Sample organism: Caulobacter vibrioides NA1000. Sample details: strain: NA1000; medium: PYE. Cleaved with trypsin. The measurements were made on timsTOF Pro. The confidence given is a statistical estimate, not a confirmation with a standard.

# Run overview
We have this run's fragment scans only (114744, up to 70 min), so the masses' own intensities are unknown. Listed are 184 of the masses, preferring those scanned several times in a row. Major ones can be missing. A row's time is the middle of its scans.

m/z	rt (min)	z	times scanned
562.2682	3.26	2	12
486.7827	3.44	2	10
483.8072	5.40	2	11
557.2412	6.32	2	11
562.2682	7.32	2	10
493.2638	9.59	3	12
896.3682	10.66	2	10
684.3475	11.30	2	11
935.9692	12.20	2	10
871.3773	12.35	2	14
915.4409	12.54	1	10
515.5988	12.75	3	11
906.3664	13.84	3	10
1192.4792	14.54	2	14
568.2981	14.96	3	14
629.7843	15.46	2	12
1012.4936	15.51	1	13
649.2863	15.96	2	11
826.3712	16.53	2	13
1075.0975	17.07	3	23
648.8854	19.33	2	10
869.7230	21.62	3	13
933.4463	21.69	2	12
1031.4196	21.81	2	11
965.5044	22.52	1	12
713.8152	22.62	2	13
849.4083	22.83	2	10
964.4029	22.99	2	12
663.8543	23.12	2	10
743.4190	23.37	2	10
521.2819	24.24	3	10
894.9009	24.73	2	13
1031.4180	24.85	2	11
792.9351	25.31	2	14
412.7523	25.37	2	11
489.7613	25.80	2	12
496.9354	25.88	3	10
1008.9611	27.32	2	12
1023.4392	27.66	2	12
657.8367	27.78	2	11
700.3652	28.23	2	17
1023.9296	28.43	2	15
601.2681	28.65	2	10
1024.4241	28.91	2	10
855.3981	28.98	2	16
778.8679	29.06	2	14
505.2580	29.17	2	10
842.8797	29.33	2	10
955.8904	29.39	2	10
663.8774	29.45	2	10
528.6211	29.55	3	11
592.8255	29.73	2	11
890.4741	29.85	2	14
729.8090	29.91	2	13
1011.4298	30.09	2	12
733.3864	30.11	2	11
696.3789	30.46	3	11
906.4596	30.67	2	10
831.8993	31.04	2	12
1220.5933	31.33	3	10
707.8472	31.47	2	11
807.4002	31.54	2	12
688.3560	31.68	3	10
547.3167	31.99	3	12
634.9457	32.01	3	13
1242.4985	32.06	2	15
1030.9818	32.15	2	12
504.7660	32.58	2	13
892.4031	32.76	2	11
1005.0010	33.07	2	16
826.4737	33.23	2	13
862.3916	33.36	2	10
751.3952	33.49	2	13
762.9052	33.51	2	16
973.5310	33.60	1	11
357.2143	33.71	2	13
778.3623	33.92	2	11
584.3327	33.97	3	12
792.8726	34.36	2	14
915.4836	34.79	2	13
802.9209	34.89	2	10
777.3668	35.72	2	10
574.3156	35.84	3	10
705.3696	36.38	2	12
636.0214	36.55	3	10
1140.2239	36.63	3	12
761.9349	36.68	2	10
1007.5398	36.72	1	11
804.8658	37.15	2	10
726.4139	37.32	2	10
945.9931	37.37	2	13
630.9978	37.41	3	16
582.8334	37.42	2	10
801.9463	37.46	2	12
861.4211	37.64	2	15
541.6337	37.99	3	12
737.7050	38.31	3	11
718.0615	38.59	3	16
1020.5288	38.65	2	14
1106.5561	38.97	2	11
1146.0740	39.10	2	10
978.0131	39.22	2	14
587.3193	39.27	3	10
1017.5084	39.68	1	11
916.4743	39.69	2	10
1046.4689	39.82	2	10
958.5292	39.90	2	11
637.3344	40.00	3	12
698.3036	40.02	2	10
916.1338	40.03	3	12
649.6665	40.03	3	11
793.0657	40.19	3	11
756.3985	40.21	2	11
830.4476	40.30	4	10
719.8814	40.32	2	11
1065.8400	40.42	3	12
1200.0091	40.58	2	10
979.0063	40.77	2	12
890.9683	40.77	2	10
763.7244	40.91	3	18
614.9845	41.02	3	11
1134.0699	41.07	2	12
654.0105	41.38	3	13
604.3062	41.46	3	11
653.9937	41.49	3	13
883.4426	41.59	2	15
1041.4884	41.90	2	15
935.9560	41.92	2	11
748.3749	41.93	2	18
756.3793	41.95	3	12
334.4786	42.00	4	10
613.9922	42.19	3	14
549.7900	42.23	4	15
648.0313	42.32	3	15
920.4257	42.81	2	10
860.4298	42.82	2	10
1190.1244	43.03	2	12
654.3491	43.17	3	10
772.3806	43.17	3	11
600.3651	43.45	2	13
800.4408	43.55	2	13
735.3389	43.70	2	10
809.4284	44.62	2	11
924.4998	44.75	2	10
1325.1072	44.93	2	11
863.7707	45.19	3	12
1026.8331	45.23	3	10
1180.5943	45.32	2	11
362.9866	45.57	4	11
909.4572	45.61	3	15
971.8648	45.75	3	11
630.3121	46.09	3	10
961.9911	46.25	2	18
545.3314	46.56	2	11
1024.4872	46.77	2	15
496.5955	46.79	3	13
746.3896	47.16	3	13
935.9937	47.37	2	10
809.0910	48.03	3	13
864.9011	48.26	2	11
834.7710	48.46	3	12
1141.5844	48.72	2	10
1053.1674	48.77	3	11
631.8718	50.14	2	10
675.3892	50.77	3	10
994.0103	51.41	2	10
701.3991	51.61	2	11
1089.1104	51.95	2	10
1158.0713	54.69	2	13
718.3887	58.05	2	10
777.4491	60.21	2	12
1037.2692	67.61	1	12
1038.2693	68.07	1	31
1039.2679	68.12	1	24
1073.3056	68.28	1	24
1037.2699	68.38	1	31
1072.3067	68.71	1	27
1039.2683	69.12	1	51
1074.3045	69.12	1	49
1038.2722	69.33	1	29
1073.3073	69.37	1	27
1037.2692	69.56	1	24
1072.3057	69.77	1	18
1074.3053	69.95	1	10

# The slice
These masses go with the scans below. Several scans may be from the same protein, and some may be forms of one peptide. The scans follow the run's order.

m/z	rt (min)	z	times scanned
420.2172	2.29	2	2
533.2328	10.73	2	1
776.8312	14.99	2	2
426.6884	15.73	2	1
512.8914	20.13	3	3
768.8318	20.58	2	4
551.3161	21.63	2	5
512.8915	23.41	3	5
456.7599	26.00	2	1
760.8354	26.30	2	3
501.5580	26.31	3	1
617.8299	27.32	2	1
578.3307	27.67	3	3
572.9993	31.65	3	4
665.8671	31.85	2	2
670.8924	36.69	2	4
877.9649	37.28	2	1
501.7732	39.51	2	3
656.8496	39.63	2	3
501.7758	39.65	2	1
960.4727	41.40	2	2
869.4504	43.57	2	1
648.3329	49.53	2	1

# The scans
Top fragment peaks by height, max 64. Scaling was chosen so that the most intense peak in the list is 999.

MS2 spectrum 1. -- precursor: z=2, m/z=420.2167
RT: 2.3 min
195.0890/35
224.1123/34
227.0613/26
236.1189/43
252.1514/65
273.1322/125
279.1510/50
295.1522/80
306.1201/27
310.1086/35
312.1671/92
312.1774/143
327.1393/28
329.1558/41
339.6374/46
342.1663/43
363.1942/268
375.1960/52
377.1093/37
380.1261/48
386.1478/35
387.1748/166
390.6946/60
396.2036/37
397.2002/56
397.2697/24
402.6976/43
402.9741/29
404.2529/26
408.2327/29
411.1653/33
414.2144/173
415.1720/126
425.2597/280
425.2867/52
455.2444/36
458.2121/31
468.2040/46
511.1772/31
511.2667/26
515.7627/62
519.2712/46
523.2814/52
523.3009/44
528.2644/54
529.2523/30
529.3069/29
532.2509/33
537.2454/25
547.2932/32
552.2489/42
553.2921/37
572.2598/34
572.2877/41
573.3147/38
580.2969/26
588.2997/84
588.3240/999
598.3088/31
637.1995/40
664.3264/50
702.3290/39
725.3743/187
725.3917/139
Peak annotations: internal GH (195.0890), a3 (224.1123), y2-NH3 (295.1522), y2 (312.1774), y5 2+ (363.1942), a4 (387.1748), y3-NH3 (408.2327), internal HYI (414.2144), b4 (415.1720), y3 (425.2597), b5 (528.2644), y4 (588.3240), y5 (725.3917)
Interpretation: GGHYIHR (0.95)
Source protein: Esterase lipase Family protein (CCNA_00223, A0A0H3C5F0)

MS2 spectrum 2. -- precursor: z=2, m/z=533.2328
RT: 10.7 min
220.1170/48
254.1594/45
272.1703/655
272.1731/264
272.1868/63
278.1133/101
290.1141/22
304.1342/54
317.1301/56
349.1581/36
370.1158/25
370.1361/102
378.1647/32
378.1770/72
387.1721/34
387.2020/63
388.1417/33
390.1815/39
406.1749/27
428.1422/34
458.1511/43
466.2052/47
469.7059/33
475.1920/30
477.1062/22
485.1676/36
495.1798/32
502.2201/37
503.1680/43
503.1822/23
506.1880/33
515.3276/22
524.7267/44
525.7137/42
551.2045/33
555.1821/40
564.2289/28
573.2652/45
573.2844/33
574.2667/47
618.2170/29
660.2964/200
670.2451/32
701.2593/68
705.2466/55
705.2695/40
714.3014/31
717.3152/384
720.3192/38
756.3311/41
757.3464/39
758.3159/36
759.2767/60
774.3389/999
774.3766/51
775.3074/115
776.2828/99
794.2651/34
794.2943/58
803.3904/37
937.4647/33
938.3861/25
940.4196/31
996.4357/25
Peak annotations: y2-H2O (254.1594), y2 (272.1731), internal GYG (278.1133), a5 (378.1770), y3 (387.2020), b5 (406.1749), b6-H2O (475.1920), y4 (502.2201), precursor-NH3 2+ (524.7267), y5 (573.2652), y6 (660.2964), y7 (717.3152), y8-H2O (756.3311), y8 (774.3389), b9-H2O (776.2828), b9 (794.2943)
Interpretation: AGYGGSADDPR (0.99)
Source protein: Esterase lipase Family protein (CCNA_00223, A0A0H3C5F0)

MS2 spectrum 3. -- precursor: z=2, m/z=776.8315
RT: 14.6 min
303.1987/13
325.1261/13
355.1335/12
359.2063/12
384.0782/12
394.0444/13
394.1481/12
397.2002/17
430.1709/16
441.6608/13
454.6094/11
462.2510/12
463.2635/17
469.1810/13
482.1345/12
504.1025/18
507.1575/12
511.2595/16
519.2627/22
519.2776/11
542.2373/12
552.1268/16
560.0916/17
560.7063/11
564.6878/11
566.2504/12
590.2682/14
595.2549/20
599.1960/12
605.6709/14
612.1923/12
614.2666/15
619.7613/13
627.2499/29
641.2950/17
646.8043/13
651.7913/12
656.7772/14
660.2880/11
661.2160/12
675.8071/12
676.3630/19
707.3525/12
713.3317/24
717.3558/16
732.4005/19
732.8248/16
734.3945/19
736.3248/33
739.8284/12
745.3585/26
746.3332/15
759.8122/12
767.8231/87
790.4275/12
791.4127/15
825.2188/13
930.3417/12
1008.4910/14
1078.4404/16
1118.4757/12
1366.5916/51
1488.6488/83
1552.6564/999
Peak annotations: y4 (462.2510), y5 (519.2776), y11-CH4SO 2+ (595.2549), y11 2+ (627.2499), precursor-H2O 2+ (767.8231), y12 (1366.5916), precursor (1552.6564)
Interpretation: GEIHTM(+15.99)SM(+15.99)DGGVMR (0.90)
Source protein: Copper(I)-binding protein (CCNA_03617, A0A0H3CFF5)

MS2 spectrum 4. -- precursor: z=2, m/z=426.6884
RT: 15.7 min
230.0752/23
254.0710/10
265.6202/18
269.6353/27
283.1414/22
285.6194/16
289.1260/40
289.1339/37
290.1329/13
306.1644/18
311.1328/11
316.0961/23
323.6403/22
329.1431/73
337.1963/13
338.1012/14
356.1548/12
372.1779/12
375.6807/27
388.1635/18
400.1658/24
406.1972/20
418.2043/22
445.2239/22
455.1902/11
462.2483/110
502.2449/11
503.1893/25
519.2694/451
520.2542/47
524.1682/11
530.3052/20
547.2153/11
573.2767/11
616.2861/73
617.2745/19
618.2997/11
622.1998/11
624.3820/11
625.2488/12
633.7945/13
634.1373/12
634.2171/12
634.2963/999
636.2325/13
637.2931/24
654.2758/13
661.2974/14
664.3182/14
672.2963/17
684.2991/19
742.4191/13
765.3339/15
Peak annotations: internal DGG (230.0752), y2-NH3 (289.1339), b3-H2O (316.0961), internal DGGV (329.1431), y4-NH3 (445.2239), y4 (462.2483), y5-NH3 (502.2449), y5 (519.2694), b6 (547.2153), y6-H2O (616.2861), y6-NH3 (617.2745), y6 (634.2963), y7 (765.3339)
Interpretation: SMDGGVMR (0.99)
Source protein: Copper(I)-binding protein (CCNA_03617, A0A0H3CFF5)

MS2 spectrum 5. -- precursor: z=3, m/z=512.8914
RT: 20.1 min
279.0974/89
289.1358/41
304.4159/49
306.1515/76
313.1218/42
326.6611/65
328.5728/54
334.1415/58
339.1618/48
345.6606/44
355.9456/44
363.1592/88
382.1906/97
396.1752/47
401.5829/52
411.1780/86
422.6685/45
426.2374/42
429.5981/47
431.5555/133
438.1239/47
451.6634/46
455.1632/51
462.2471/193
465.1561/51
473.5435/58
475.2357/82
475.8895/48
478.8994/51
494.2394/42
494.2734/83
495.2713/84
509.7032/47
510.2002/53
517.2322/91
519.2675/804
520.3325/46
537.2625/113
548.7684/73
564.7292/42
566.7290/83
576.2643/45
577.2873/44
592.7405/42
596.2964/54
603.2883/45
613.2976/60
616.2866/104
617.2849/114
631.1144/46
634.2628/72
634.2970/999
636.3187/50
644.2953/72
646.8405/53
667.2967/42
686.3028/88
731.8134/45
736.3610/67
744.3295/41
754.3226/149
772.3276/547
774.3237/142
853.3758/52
Compared with scan 4, the neutral mass is about 684.29 Da heavier. Shared peaks include scan 4's y4, y5 and y6.
Peak annotations: y2-NH3 (289.1358), b6-H2O 2+ (334.1415), y4 (462.2471), b9 2+ (509.7032), b9 2+ 13C (510.2002), y5 (519.2675), b11 2+ (566.7290), y6-H2O (616.2866), y6 (634.2970), b6-H2O (667.2967), y13-NH3 2+ (731.8134), a7 (744.3295), b7-H2O (754.3226), b7 (772.3276)
Interpretation: GEIHTM(+15.99)SMDGGVMR (0.90)
Source protein: Copper(I)-binding protein (CCNA_03617, A0A0H3CFF5)

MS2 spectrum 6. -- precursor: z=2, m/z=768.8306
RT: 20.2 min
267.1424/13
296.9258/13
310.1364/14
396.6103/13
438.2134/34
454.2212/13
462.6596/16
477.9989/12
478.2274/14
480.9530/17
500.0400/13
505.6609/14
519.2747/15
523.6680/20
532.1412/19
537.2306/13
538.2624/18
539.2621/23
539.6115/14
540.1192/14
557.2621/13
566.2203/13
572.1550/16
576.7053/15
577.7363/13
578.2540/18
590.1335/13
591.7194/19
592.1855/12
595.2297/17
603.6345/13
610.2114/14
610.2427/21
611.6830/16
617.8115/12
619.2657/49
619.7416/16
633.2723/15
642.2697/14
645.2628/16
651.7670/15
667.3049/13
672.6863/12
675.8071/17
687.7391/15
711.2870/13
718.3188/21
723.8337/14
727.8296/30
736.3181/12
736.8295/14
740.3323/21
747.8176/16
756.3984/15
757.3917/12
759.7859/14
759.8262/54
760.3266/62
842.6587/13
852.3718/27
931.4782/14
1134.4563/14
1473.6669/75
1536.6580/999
Peak annotations: y5 (519.2747), b5 (538.2624), y11 2+ (619.2657), b6-H2O (667.3049), y12 2+ (675.8071), y13 2+ (740.3323), precursor-H2O 2+ (759.8262), precursor-NH3 2+ (760.3266), y8 (852.3718)
Interpretation: GEIHTM(+15.99)SMDGGVMR (0.85)
Source protein: Copper(I)-binding protein (CCNA_03617, A0A0H3CFF5)

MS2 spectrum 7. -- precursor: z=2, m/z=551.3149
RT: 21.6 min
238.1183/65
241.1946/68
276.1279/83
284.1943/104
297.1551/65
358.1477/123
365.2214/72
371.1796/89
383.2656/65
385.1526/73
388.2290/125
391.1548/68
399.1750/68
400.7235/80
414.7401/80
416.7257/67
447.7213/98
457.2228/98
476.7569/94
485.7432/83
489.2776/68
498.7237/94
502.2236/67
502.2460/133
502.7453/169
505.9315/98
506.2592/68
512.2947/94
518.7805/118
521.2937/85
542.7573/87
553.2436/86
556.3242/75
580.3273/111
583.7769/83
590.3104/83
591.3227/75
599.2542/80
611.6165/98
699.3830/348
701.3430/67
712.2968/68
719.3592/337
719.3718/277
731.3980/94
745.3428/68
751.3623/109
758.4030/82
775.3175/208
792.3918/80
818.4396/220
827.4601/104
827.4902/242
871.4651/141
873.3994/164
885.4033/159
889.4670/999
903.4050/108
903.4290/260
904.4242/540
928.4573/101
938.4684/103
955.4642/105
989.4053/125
Peak annotations: b3 (284.1943), b4 (383.2656), y4 (388.2290), y8-H2O 2+ (400.7235), y5 (489.2776), y7 (719.3718), y8 (818.4396), y9-H2O (871.4651), y9 (889.4670)
Interpretation: LVAVETTAAAR (0.99)
Source protein: Copper(I)-binding protein (CCNA_03617, A0A0H3CFF5)

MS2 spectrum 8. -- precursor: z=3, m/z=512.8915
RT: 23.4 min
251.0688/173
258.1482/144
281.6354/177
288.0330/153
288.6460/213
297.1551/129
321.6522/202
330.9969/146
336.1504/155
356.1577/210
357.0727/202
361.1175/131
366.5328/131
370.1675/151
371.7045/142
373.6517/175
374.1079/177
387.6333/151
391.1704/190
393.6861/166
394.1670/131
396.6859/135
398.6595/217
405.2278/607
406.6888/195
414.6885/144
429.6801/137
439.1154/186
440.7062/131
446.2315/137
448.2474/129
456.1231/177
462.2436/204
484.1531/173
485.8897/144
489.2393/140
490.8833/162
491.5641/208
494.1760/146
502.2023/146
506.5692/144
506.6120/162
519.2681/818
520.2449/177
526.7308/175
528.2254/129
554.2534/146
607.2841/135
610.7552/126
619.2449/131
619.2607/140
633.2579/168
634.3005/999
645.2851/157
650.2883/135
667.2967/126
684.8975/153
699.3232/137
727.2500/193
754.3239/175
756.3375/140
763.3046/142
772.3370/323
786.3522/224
The same precursor as scan 5, but 3 min later. A modification may sit on another residue here, which would move the fragments between the two sites. Recurring here: that scan's y4, y5 and y6.
Peak annotations: y7 2+ (391.1704), y3 (405.2278), y4 (462.2436), y5 (519.2681), b5-H2O (520.2449), y11-NH3 2+ (610.7552), y11 2+ (619.2607), y6 (634.3005), y12-NH3 2+ (667.2967), b7 (756.3375)
Interpretation: GEIHTMSM(+15.99)DGGVMR (0.60); alternatively GEIHTM(+15.99)SMDGGVMR (0.30)
Too few site-determining ions to place the modification firmly.
Source protein: Copper(I)-binding protein (CCNA_03617, A0A0H3CFF5)

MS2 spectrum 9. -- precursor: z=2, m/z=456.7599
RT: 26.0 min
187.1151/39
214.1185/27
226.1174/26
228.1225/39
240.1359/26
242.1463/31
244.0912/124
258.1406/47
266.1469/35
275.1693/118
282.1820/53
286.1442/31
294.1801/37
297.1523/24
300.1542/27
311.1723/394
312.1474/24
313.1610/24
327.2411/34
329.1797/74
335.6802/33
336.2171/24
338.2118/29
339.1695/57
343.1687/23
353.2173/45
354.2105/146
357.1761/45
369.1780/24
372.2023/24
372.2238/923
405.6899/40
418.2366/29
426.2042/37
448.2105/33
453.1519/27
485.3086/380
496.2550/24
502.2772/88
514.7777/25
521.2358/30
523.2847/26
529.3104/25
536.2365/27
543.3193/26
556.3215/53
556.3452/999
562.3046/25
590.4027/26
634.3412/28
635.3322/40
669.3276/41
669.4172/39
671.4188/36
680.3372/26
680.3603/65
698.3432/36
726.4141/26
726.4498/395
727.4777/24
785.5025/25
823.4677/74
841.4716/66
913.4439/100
Peak annotations: internal PAG (226.1174), b3 (244.0912), y3-NH3 (258.1406), y3 (275.1693), internal ALP (282.1820), a4 (329.1797), b4-H2O (339.1695), internal ALPA (353.2173), y4-H2O (354.2105), b4 (357.1761), y4 (372.2238), y5 (485.3086), b6-H2O (523.2847), y6 (556.3452), y7 (669.4172), y8 (726.4498), y9-H2O (823.4677), y9 (841.4716)
Interpretation: ADGLALPAGK (0.99)
Source protein: Copper(I)-binding protein (CCNA_03617, A0A0H3CFF5)

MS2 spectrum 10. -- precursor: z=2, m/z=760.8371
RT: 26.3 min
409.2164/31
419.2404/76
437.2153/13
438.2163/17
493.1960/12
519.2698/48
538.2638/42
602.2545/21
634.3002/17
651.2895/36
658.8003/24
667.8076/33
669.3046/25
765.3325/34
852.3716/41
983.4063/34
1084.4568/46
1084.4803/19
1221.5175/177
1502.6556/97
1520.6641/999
Against scan 6, this peptide measures about 15.99 Da lighter. The peaks in common include that scan's b5, y5 and y8. Moved by the same mass, divided by the ion's charge: scan 6's y12 2+ to 667.8076.
Peak annotations: b4 (437.2153), y5 (519.2698), b5 (538.2638), y11-H2O 2+ (602.2545), y6 (634.3002), b6-H2O (651.2895), y12-H2O 2+ (658.8003), y12 2+ (667.8076), b6 (669.3046), y7 (765.3325), y8 (852.3716), y9 (983.4063), y10 (1084.4568), y11 (1221.5175), precursor (1520.6641)
Interpretation: GEIHTMSMDGGVMR (0.99)
Source protein: Copper(I)-binding protein (CCNA_03617, A0A0H3CFF5)

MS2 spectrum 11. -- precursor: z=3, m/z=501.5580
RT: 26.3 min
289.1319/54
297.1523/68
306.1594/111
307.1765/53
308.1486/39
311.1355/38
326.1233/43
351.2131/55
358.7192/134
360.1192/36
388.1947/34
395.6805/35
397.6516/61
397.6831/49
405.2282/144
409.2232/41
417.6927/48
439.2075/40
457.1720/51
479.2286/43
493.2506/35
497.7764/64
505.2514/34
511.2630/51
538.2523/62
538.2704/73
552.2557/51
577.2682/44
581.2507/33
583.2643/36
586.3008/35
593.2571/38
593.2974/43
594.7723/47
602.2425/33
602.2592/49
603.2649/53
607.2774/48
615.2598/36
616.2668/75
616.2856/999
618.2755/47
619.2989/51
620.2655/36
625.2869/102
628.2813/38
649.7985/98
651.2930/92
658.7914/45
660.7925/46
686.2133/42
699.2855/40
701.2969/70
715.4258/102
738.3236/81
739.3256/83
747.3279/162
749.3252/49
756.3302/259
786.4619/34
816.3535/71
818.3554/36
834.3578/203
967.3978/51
Against scan 10, this peptide measures about 18.01 Da lighter. Shared peaks include scan 10's b5. Shifted by that mass, divided by the ion's charge: scan 10's y6 to 616.2856, y7 to 747.3279, y8 to 834.3578, y12 2+ to 658.7914.
Peak annotations: y2-NH3 (289.1319), y2 (306.1594), internal D(-18.01)GGV (311.1355), y3-NH3 (388.1947), y3 (405.2282), b5 (538.2704), y11-H2O 2+ (593.2571), y11 2+ (602.2592), y6 (616.2856), y12-H2O 2+ (649.7985), b6-H2O (651.2930), y12 2+ (658.7914), b7-H2O (738.3236), y7 (747.3279), b7 (756.3302), y8-H2O (816.3535), y8 (834.3578)
Interpretation: GEIHTMSMD(-18.01)GGVMR (0.85)
Source protein: Copper(I)-binding protein (CCNA_03617, A0A0H3CFF5)

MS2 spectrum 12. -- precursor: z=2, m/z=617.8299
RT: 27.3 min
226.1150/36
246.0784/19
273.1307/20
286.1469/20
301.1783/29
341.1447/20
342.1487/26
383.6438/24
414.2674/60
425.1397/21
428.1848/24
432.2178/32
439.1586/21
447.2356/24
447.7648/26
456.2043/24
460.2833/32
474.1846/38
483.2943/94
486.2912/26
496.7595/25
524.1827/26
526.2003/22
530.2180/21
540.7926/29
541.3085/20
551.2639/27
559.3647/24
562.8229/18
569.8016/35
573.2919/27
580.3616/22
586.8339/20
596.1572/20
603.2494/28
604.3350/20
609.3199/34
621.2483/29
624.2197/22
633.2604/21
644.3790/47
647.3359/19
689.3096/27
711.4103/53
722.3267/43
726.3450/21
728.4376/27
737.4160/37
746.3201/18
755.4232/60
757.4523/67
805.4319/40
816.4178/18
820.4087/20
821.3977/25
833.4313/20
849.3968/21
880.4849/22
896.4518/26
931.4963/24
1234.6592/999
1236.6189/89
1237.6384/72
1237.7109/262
Peak annotations: b3 (226.1150), b4 (341.1447), y4 (414.2674), y8 2+ (447.7648), y9-NH3 2+ (496.7595), y10 2+ (540.7926), precursor-NH3 2+ (609.3199), y6 (644.3790), b7 (722.3267), y7 (757.4523), b8 (821.3977), precursor (1234.6592)
Interpretation: PGADHIMVIGPK (0.75)
Source protein: Copper(I)-binding protein (CCNA_03617, A0A0H3CFF5), if the peptide is right

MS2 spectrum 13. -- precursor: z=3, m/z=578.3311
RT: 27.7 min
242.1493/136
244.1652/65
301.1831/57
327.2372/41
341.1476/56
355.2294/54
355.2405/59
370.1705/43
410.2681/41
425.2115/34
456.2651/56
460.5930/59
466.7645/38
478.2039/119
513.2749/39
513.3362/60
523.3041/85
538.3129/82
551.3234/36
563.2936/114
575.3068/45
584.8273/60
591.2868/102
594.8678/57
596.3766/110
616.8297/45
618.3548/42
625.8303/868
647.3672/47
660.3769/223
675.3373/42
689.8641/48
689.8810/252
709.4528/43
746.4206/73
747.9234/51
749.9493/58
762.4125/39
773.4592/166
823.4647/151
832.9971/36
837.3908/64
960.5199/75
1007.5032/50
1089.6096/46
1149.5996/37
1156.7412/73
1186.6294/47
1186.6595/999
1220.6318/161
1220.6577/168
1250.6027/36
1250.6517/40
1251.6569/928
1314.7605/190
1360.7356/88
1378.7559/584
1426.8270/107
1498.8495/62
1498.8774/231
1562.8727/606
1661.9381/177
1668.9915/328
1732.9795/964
Peak annotations: b3 (242.1493), y2 (244.1652), y3 (301.1831), a4 (327.2372), internal PGAD (341.1476), b4 (355.2294), internal PGADH (478.2039), y9 2+ (513.2749), y5 (513.3362), internal PGADHI (591.2868), y6-CH4SO (596.3766), y12-H2O 2+ (616.8297), y12 2+ (625.8303), y6 (660.3769), y13 2+ (689.8810), y14 2+ (746.4206), y7 (773.4592), b9 (823.4647), b10 (960.5199), y11-CH4SO (1089.6096), y12-CH4SO (1186.6595), b12 (1220.6577), y12 (1250.6517), y13-H2O (1360.7356), y13 (1378.7559), y15-CH4SO (1498.8774), y15 (1562.8727), y16 (1661.9381), precursor (1732.9795)
Interpretation: AVALKPGADHIM(+15.99)VIGPK (0.99)
Source protein: Copper(I)-binding protein (CCNA_03617, A0A0H3CFF5)

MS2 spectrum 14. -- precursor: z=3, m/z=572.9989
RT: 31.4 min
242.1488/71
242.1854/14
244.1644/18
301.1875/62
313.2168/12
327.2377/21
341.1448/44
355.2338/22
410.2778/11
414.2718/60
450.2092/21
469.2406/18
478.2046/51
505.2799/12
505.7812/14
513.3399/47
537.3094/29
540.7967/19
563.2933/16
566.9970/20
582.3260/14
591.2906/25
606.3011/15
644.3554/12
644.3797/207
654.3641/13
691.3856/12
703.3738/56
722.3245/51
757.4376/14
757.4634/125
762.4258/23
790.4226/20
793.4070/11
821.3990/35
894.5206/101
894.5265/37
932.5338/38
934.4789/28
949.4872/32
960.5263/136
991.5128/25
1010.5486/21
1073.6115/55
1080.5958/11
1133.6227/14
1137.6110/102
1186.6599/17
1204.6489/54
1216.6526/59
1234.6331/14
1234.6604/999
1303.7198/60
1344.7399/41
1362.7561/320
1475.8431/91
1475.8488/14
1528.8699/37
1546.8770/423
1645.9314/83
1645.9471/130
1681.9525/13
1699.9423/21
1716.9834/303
Compared with scan 13, this peptide measures about 16.00 Da lighter. Recurring here: that scan's b3, b4, b10, y2, y3 and y5. Moved by the same mass, divided by the ion's charge: that scan's b12 to 1204.6489, y6 to 644.3797, y7 to 757.4634, y9 2+ to 505.2799, y12 to 1234.6604.
Peak annotations: b3 (242.1488), internal LK (242.1854), y2 (244.1644), y3 (301.1875), a4 (327.2377), internal PGAD (341.1448), b4 (355.2338), internal ALKP (410.2778), y4 (414.2718), internal PGADH (478.2046), y9 2+ (505.2799), y9 2+ 13C (505.7812), y5 (513.3399), b11 2+ (537.3094), y10 2+ (540.7967), precursor-H2O 3+ (566.9970), internal PGADHI (591.2906), y6 (644.3797), y7 (757.4634), y8 (894.5206), a10 (932.5338), b10 (960.5263), b11 (1073.6115), y10 (1080.5958), y11 (1137.6110), b12 (1204.6489), y12-H2O (1216.6526), y12 (1234.6604), b13 (1303.7198), y13-H2O (1344.7399), y13 (1362.7561), y14 (1475.8431), y15-H2O (1528.8699), y15 (1546.8770), y16 (1645.9471), precursor (1716.9834)
Interpretation: AVALKPGADHIMVIGPK (0.99)
Source protein: Copper(I)-binding protein (CCNA_03617, A0A0H3CFF5)

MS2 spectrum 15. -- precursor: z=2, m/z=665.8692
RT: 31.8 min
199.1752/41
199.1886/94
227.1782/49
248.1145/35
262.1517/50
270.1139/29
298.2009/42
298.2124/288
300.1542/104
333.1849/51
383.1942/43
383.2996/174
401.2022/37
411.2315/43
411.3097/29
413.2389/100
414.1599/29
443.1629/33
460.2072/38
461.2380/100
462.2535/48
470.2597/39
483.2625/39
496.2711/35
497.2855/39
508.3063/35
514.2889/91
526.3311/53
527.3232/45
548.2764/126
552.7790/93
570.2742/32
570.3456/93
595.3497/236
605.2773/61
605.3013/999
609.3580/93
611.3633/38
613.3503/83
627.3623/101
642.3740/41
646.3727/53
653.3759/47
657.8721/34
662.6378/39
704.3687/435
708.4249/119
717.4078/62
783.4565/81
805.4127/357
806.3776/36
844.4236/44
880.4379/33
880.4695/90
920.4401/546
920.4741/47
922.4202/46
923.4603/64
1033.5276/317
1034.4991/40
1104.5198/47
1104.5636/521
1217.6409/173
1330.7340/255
Peak annotations: b2 (227.1782), y2 (262.1517), b3 (298.2124), internal AID (300.1542), y3 (333.1849), internal AIDT (401.2022), internal LAID (413.2389), y5 (461.2380), b5-H2O (508.3063), b5 (526.3311), y6 (548.2764), y12 2+ (552.7790), y7 (605.3013), b6-H2O (609.3580), b6 (627.3623), y8 (704.3687), b7-H2O (708.4249), b8 (783.4565), y9 (805.4127), y10 (920.4401), y11 (1033.5276), y12 (1104.5636), y13 (1217.6409), precursor (1330.7340)
Interpretation: ILAIDTVGSGAASR (0.99)
Source protein: Conserved hypothetical cytosolic protein (CCNA_02249, A0A0H3C9C8)

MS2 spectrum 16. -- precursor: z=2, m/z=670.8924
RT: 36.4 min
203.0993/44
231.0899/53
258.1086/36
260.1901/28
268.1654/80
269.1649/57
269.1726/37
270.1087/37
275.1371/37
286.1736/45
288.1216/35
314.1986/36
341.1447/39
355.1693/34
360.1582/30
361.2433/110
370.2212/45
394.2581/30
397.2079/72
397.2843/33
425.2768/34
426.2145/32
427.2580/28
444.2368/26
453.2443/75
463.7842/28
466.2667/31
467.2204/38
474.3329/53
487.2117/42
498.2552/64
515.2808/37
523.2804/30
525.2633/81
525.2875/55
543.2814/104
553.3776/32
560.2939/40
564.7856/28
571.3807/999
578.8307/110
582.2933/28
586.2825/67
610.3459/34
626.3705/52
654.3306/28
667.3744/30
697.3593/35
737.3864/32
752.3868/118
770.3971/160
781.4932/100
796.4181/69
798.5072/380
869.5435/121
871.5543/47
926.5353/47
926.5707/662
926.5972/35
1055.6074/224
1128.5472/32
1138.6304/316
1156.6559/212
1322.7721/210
Peak annotations: internal EGA (258.1086), b3-H2O (268.1654), b3 (286.1736), y3 (361.2433), b4-H2O (397.2079), internal PLTL (425.2768), y9 2+ (463.7842), y4 (474.3329), a6 (515.2808), b6-H2O (525.2633), b6 (543.2814), y5 (571.3807), y11 2+ (578.8307), y12-H2O 2+ (626.3705), b8-H2O (752.3868), b8 (770.3971), y7 (798.5072), y8 (869.5435), y9 (926.5707), y10 (1055.6074), y11 (1156.6559)
Interpretation: ALTEGAQVPLTLK (0.99)
Source protein: Copper(I)-binding protein (CCNA_03617, A0A0H3CFF5)

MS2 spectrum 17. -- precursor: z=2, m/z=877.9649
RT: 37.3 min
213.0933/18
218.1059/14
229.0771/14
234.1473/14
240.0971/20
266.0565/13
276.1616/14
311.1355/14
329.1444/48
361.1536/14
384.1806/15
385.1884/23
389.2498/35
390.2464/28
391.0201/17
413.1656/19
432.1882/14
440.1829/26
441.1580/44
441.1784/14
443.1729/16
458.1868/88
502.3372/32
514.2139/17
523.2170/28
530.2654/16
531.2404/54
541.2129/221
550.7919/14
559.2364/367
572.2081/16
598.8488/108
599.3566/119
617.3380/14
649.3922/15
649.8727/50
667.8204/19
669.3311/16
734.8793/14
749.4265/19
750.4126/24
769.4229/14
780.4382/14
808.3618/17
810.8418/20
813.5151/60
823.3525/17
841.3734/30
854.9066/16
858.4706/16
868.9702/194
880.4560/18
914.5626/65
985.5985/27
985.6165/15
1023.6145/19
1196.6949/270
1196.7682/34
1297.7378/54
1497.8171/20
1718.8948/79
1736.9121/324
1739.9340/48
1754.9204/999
Peak annotations: b2-H2O (240.0971), y2 (276.1616), b3-H2O (311.1355), b3 (329.1444), y3 (389.2498), b4-H2O (440.1829), b4-NH3 (441.1580), b4 (458.1868), y4 (502.3372), a5 (531.2404), b5 (559.2364), y12 2+ (598.8488), y15 2+ (749.4265), y7 (813.5151), b9-H2O (823.3525), b9 (841.3734), precursor-H2O 2+ (868.9702), y8 (914.5626), y9 (985.5985), y12 (1196.6949), y13 (1297.7378), y15 (1497.8171), precursor (1754.9204)
Interpretation: QEAETPGGATPTLILTR (0.99)
Source protein: Esterase lipase Family protein (CCNA_00223, A0A0H3C5F0)

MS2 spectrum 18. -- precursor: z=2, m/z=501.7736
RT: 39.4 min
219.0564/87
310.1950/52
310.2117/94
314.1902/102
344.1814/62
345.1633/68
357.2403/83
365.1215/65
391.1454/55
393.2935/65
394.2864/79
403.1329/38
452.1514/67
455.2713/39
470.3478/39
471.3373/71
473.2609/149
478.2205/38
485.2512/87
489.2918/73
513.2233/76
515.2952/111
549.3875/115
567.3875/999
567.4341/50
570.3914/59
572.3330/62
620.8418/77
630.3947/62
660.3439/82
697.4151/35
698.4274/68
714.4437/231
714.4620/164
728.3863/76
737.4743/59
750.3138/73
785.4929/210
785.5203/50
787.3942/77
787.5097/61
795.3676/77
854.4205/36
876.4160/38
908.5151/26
Peak annotations: y8 2+ (473.2609), y5 (567.3875), y6-NH3 (697.4151), y6 (714.4620), y7 (785.4929)
Interpretation: GC(+57.02)AFPPLLK (0.98)
Source protein: Esterase lipase Family protein (CCNA_00223, A0A0H3C5F0)

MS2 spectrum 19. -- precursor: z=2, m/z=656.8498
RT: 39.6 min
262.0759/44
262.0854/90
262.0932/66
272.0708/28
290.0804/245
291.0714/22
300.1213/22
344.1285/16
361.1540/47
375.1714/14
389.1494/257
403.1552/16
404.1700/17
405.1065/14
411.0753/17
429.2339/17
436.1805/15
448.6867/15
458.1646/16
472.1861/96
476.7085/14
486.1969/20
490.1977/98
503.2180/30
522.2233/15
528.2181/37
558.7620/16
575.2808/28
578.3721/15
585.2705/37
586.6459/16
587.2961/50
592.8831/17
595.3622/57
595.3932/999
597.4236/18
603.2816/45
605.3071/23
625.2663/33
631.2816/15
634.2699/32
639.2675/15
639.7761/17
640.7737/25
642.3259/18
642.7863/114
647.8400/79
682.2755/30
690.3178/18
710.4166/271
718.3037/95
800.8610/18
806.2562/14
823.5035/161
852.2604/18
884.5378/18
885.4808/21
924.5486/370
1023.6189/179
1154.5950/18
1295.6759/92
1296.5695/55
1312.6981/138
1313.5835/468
Peak annotations: a2 (262.0854), b2-H2O (272.0708), b2 (290.0804), a3 (361.1540), b3 (389.1494), internal VTLD (429.2339), b4-H2O (472.1861), b4 (490.1977), y5-NH3 (578.3721), b5-H2O (585.2705), y5 (595.3932), b5 (603.2816), precursor-H2O 2+ (647.8400), y6 (710.4166), b6 (718.3037), y7 (823.5035), y8 (924.5486), y9 (1023.6189), precursor (1312.6981)
Interpretation: C(+57.02)EVTLDPPIIR (0.99)
Source protein: Conserved hypothetical cytosolic protein (CCNA_02249, A0A0H3C9C8)

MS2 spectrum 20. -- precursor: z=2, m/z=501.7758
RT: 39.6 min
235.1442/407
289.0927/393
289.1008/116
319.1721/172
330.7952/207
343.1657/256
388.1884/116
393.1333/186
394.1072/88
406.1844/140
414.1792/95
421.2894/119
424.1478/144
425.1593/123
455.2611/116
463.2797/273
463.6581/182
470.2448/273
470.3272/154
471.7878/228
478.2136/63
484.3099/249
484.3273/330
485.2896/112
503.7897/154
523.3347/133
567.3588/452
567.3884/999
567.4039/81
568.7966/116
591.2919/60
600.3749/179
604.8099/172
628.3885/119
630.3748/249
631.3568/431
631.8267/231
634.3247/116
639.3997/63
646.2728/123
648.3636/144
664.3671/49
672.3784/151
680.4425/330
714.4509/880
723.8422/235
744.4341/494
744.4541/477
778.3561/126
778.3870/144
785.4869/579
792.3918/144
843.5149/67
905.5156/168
Same precursor as scan 18 and at about the same time. Shared peaks include that scan's y5, y6 and y7.
Peak annotations: b3 (289.0927), internal FPPL (455.2611), y4 (470.3272), y5 (567.3884), y6 (714.4509), y7 (785.4869)
Interpretation: GC(+57.02)AFPPLLK (0.98)
Source protein: Esterase lipase Family protein (CCNA_00223, A0A0H3C5F0)

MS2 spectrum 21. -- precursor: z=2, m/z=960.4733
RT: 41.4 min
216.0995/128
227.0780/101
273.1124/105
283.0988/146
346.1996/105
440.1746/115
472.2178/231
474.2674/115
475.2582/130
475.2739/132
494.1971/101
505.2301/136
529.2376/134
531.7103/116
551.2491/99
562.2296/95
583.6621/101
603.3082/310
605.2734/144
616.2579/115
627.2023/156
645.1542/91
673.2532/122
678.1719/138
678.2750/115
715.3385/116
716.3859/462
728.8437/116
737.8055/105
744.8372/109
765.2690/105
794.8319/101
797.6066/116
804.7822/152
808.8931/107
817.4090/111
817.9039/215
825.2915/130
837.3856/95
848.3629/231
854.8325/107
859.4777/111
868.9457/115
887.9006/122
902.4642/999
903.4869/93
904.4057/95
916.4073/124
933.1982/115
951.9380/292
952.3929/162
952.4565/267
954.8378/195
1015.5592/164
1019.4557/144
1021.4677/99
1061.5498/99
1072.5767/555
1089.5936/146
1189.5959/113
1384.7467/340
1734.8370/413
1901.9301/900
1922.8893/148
Peak annotations: b5 (472.2178), y4 (474.2674), b6 (529.2376), y5 (603.3082), y6 (716.3859), y15-NH3 2+ (808.8931), y15 2+ (817.4090), y15 2+ 13C (817.9039), b9 (848.3629), y7 (902.4642), precursor-NH3 2+ (951.9380), y8 (1015.5592), y9 (1072.5767), y16 (1734.8370)
Interpretation: ANTGQGGFDGLWLEQQAK (0.90)
Source protein: Esterase lipase Family protein (CCNA_00223, A0A0H3C5F0)

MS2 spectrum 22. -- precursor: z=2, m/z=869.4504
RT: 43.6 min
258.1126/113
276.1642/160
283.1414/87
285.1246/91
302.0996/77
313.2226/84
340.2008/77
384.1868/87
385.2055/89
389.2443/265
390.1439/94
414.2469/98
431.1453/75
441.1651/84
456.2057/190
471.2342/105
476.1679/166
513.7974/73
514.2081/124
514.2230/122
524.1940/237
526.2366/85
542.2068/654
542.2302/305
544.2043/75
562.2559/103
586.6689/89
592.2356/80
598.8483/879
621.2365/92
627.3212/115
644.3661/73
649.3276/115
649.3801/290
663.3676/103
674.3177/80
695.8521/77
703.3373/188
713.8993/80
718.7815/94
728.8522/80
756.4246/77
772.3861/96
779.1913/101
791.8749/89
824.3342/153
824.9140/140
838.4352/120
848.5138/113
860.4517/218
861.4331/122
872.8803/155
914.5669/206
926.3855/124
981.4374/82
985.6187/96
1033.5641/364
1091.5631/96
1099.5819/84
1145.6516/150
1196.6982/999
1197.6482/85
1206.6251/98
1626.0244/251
Against scan 17, the neutral mass is about 17.03 Da lighter. Recurring here: scan 17's y2, y3, y8, y9, y12 and y12 2+. Shifted by that mass: that scan's b4 to 441.1651, b5 to 542.2068, b9 to 824.3342.
Peak annotations: y2 (276.1642), internal PGGA (283.1414), internal PGGAT (384.1868), y3 (389.2443), b4 (441.1651), b5-H2O (524.1940), b5 (542.2068), y12 2+ (598.8483), y13 2+ (649.3801), y14 2+ (713.8993), b9 (824.3342), precursor-H2O 2+ (860.4517), y8 (914.5669), y9 (985.6187), y12 (1196.6982)
Interpretation: (-17.03)-QEAETPGGATPTLILTR (0.90)
Source protein: Esterase lipase Family protein (CCNA_00223, A0A0H3C5F0)

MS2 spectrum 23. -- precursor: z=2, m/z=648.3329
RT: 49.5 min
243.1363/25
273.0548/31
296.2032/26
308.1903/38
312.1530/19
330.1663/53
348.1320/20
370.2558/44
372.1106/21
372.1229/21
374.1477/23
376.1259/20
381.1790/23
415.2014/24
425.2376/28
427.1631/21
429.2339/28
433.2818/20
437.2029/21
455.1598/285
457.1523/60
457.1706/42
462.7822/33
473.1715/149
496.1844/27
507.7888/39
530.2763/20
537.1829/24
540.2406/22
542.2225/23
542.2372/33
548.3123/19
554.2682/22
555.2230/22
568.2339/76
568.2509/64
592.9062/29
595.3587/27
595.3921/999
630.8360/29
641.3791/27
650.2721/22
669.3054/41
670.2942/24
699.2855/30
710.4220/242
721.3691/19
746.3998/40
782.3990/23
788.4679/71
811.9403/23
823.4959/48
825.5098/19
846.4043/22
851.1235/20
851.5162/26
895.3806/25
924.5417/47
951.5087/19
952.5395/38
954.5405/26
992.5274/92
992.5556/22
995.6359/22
Relative to scan 19, this peptide measures about 17.03 Da lighter. Recurring here: that scan's y5, y6, y7 and y8. Moved by the same mass: that scan's b2 to 273.0548, b3 to 372.1229, b4 to 473.1715.
Peak annotations: b2 (273.0548), internal EVT-H2O (312.1530), internal EVT (330.1663), b3 (372.1229), internal VTLD (429.2339), b4-H2O (455.1598), y8 2+ (462.7822), b4 (473.1715), b5-H2O (568.2509), y5 (595.3921), y6 (710.4220), y7 (823.4959), b8 (895.3806), y8 (924.5417)
Interpretation: C(+39.99)EVTLDPPIIR (0.70)
Source protein: Conserved hypothetical cytosolic protein (CCNA_02249, A0A0H3C9C8), if the peptide is right

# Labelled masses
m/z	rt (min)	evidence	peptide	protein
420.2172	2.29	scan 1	GGHYIHR	Esterase lipase Family protein (A0A0H3C5F0)
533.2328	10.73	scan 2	AGYGGSADDPR	Esterase lipase Family protein (A0A0H3C5F0)
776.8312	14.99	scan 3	GEIHTM(+15.99)SM(+15.99)DGGVMR	Copper(I)-binding protein (A0A0H3CFF5)
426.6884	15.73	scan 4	SMDGGVMR	Copper(I)-binding protein (A0A0H3CFF5)
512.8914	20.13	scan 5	GEIHTM(+15.99)SMDGGVMR	Copper(I)-binding protein (A0A0H3CFF5)
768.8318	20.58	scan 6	GEIHTM(+15.99)SMDGGVMR	Copper(I)-binding protein (A0A0H3CFF5)
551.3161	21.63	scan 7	LVAVETTAAAR	Copper(I)-binding protein (A0A0H3CFF5)
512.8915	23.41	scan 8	GEIHTMSM(+15.99)DGGVMR (site uncertain)	Copper(I)-binding protein (A0A0H3CFF5)
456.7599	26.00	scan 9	ADGLALPAGK	Copper(I)-binding protein (A0A0H3CFF5)
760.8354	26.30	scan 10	GEIHTMSMDGGVMR	Copper(I)-binding protein (A0A0H3CFF5)
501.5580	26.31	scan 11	GEIHTMSMD(-18.01)GGVMR	Copper(I)-binding protein (A0A0H3CFF5)
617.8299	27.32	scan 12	PGADHIMVIGPK (uncertain)	Copper(I)-binding protein (A0A0H3CFF5), if the peptide is right
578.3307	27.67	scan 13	AVALKPGADHIM(+15.99)VIGPK	Copper(I)-binding protein (A0A0H3CFF5)
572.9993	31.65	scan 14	AVALKPGADHIMVIGPK	Copper(I)-binding protein (A0A0H3CFF5)
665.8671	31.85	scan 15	ILAIDTVGSGAASR	Conserved hypothetical cytosolic protein (A0A0H3C9C8)
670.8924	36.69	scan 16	ALTEGAQVPLTLK	Copper(I)-binding protein (A0A0H3CFF5)
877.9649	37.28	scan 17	QEAETPGGATPTLILTR	Esterase lipase Family protein (A0A0H3C5F0)
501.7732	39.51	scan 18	GC(+57.02)AFPPLLK	Esterase lipase Family protein (A0A0H3C5F0)
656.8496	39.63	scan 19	C(+57.02)EVTLDPPIIR	Conserved hypothetical cytosolic protein (A0A0H3C9C8)
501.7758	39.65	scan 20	GC(+57.02)AFPPLLK	Esterase lipase Family protein (A0A0H3C5F0)
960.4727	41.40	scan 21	ANTGQGGFDGLWLEQQAK	Esterase lipase Family protein (A0A0H3C5F0)
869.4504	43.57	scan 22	(-17.03)-QEAETPGGATPTLILTR	Esterase lipase Family protein (A0A0H3C5F0)
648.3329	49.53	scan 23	C(+39.99)EVTLDPPIIR (uncertain)	Conserved hypothetical cytosolic protein (A0A0H3C9C8), if the peptide is right

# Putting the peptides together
- Scans 1, 2, 17, 18, 20, 21 and 22: 5 peptides of Esterase lipase Family protein (CCNA_00223, A0A0H3C5F0). These scans cover residues 76-86, 156-164, 184-218 and 234-240 of its 260 residues.
- Scans 3, 4, 5, 6, 7, 8, 9, 10, 11, 13, 14 and 16: 6 peptides of Copper(I)-binding protein (CCNA_03617, A0A0H3CFF5). These scans cover residues 56-80, 85-111 and 113-125 of its 151 residues. Scan 12 may belong here too.
- Scans 15 and 19: 2 peptides of Conserved hypothetical cytosolic protein (CCNA_02249, A0A0H3C9C8). These scans cover residues 62-86 of its 132 residues. Scan 23 may belong here too.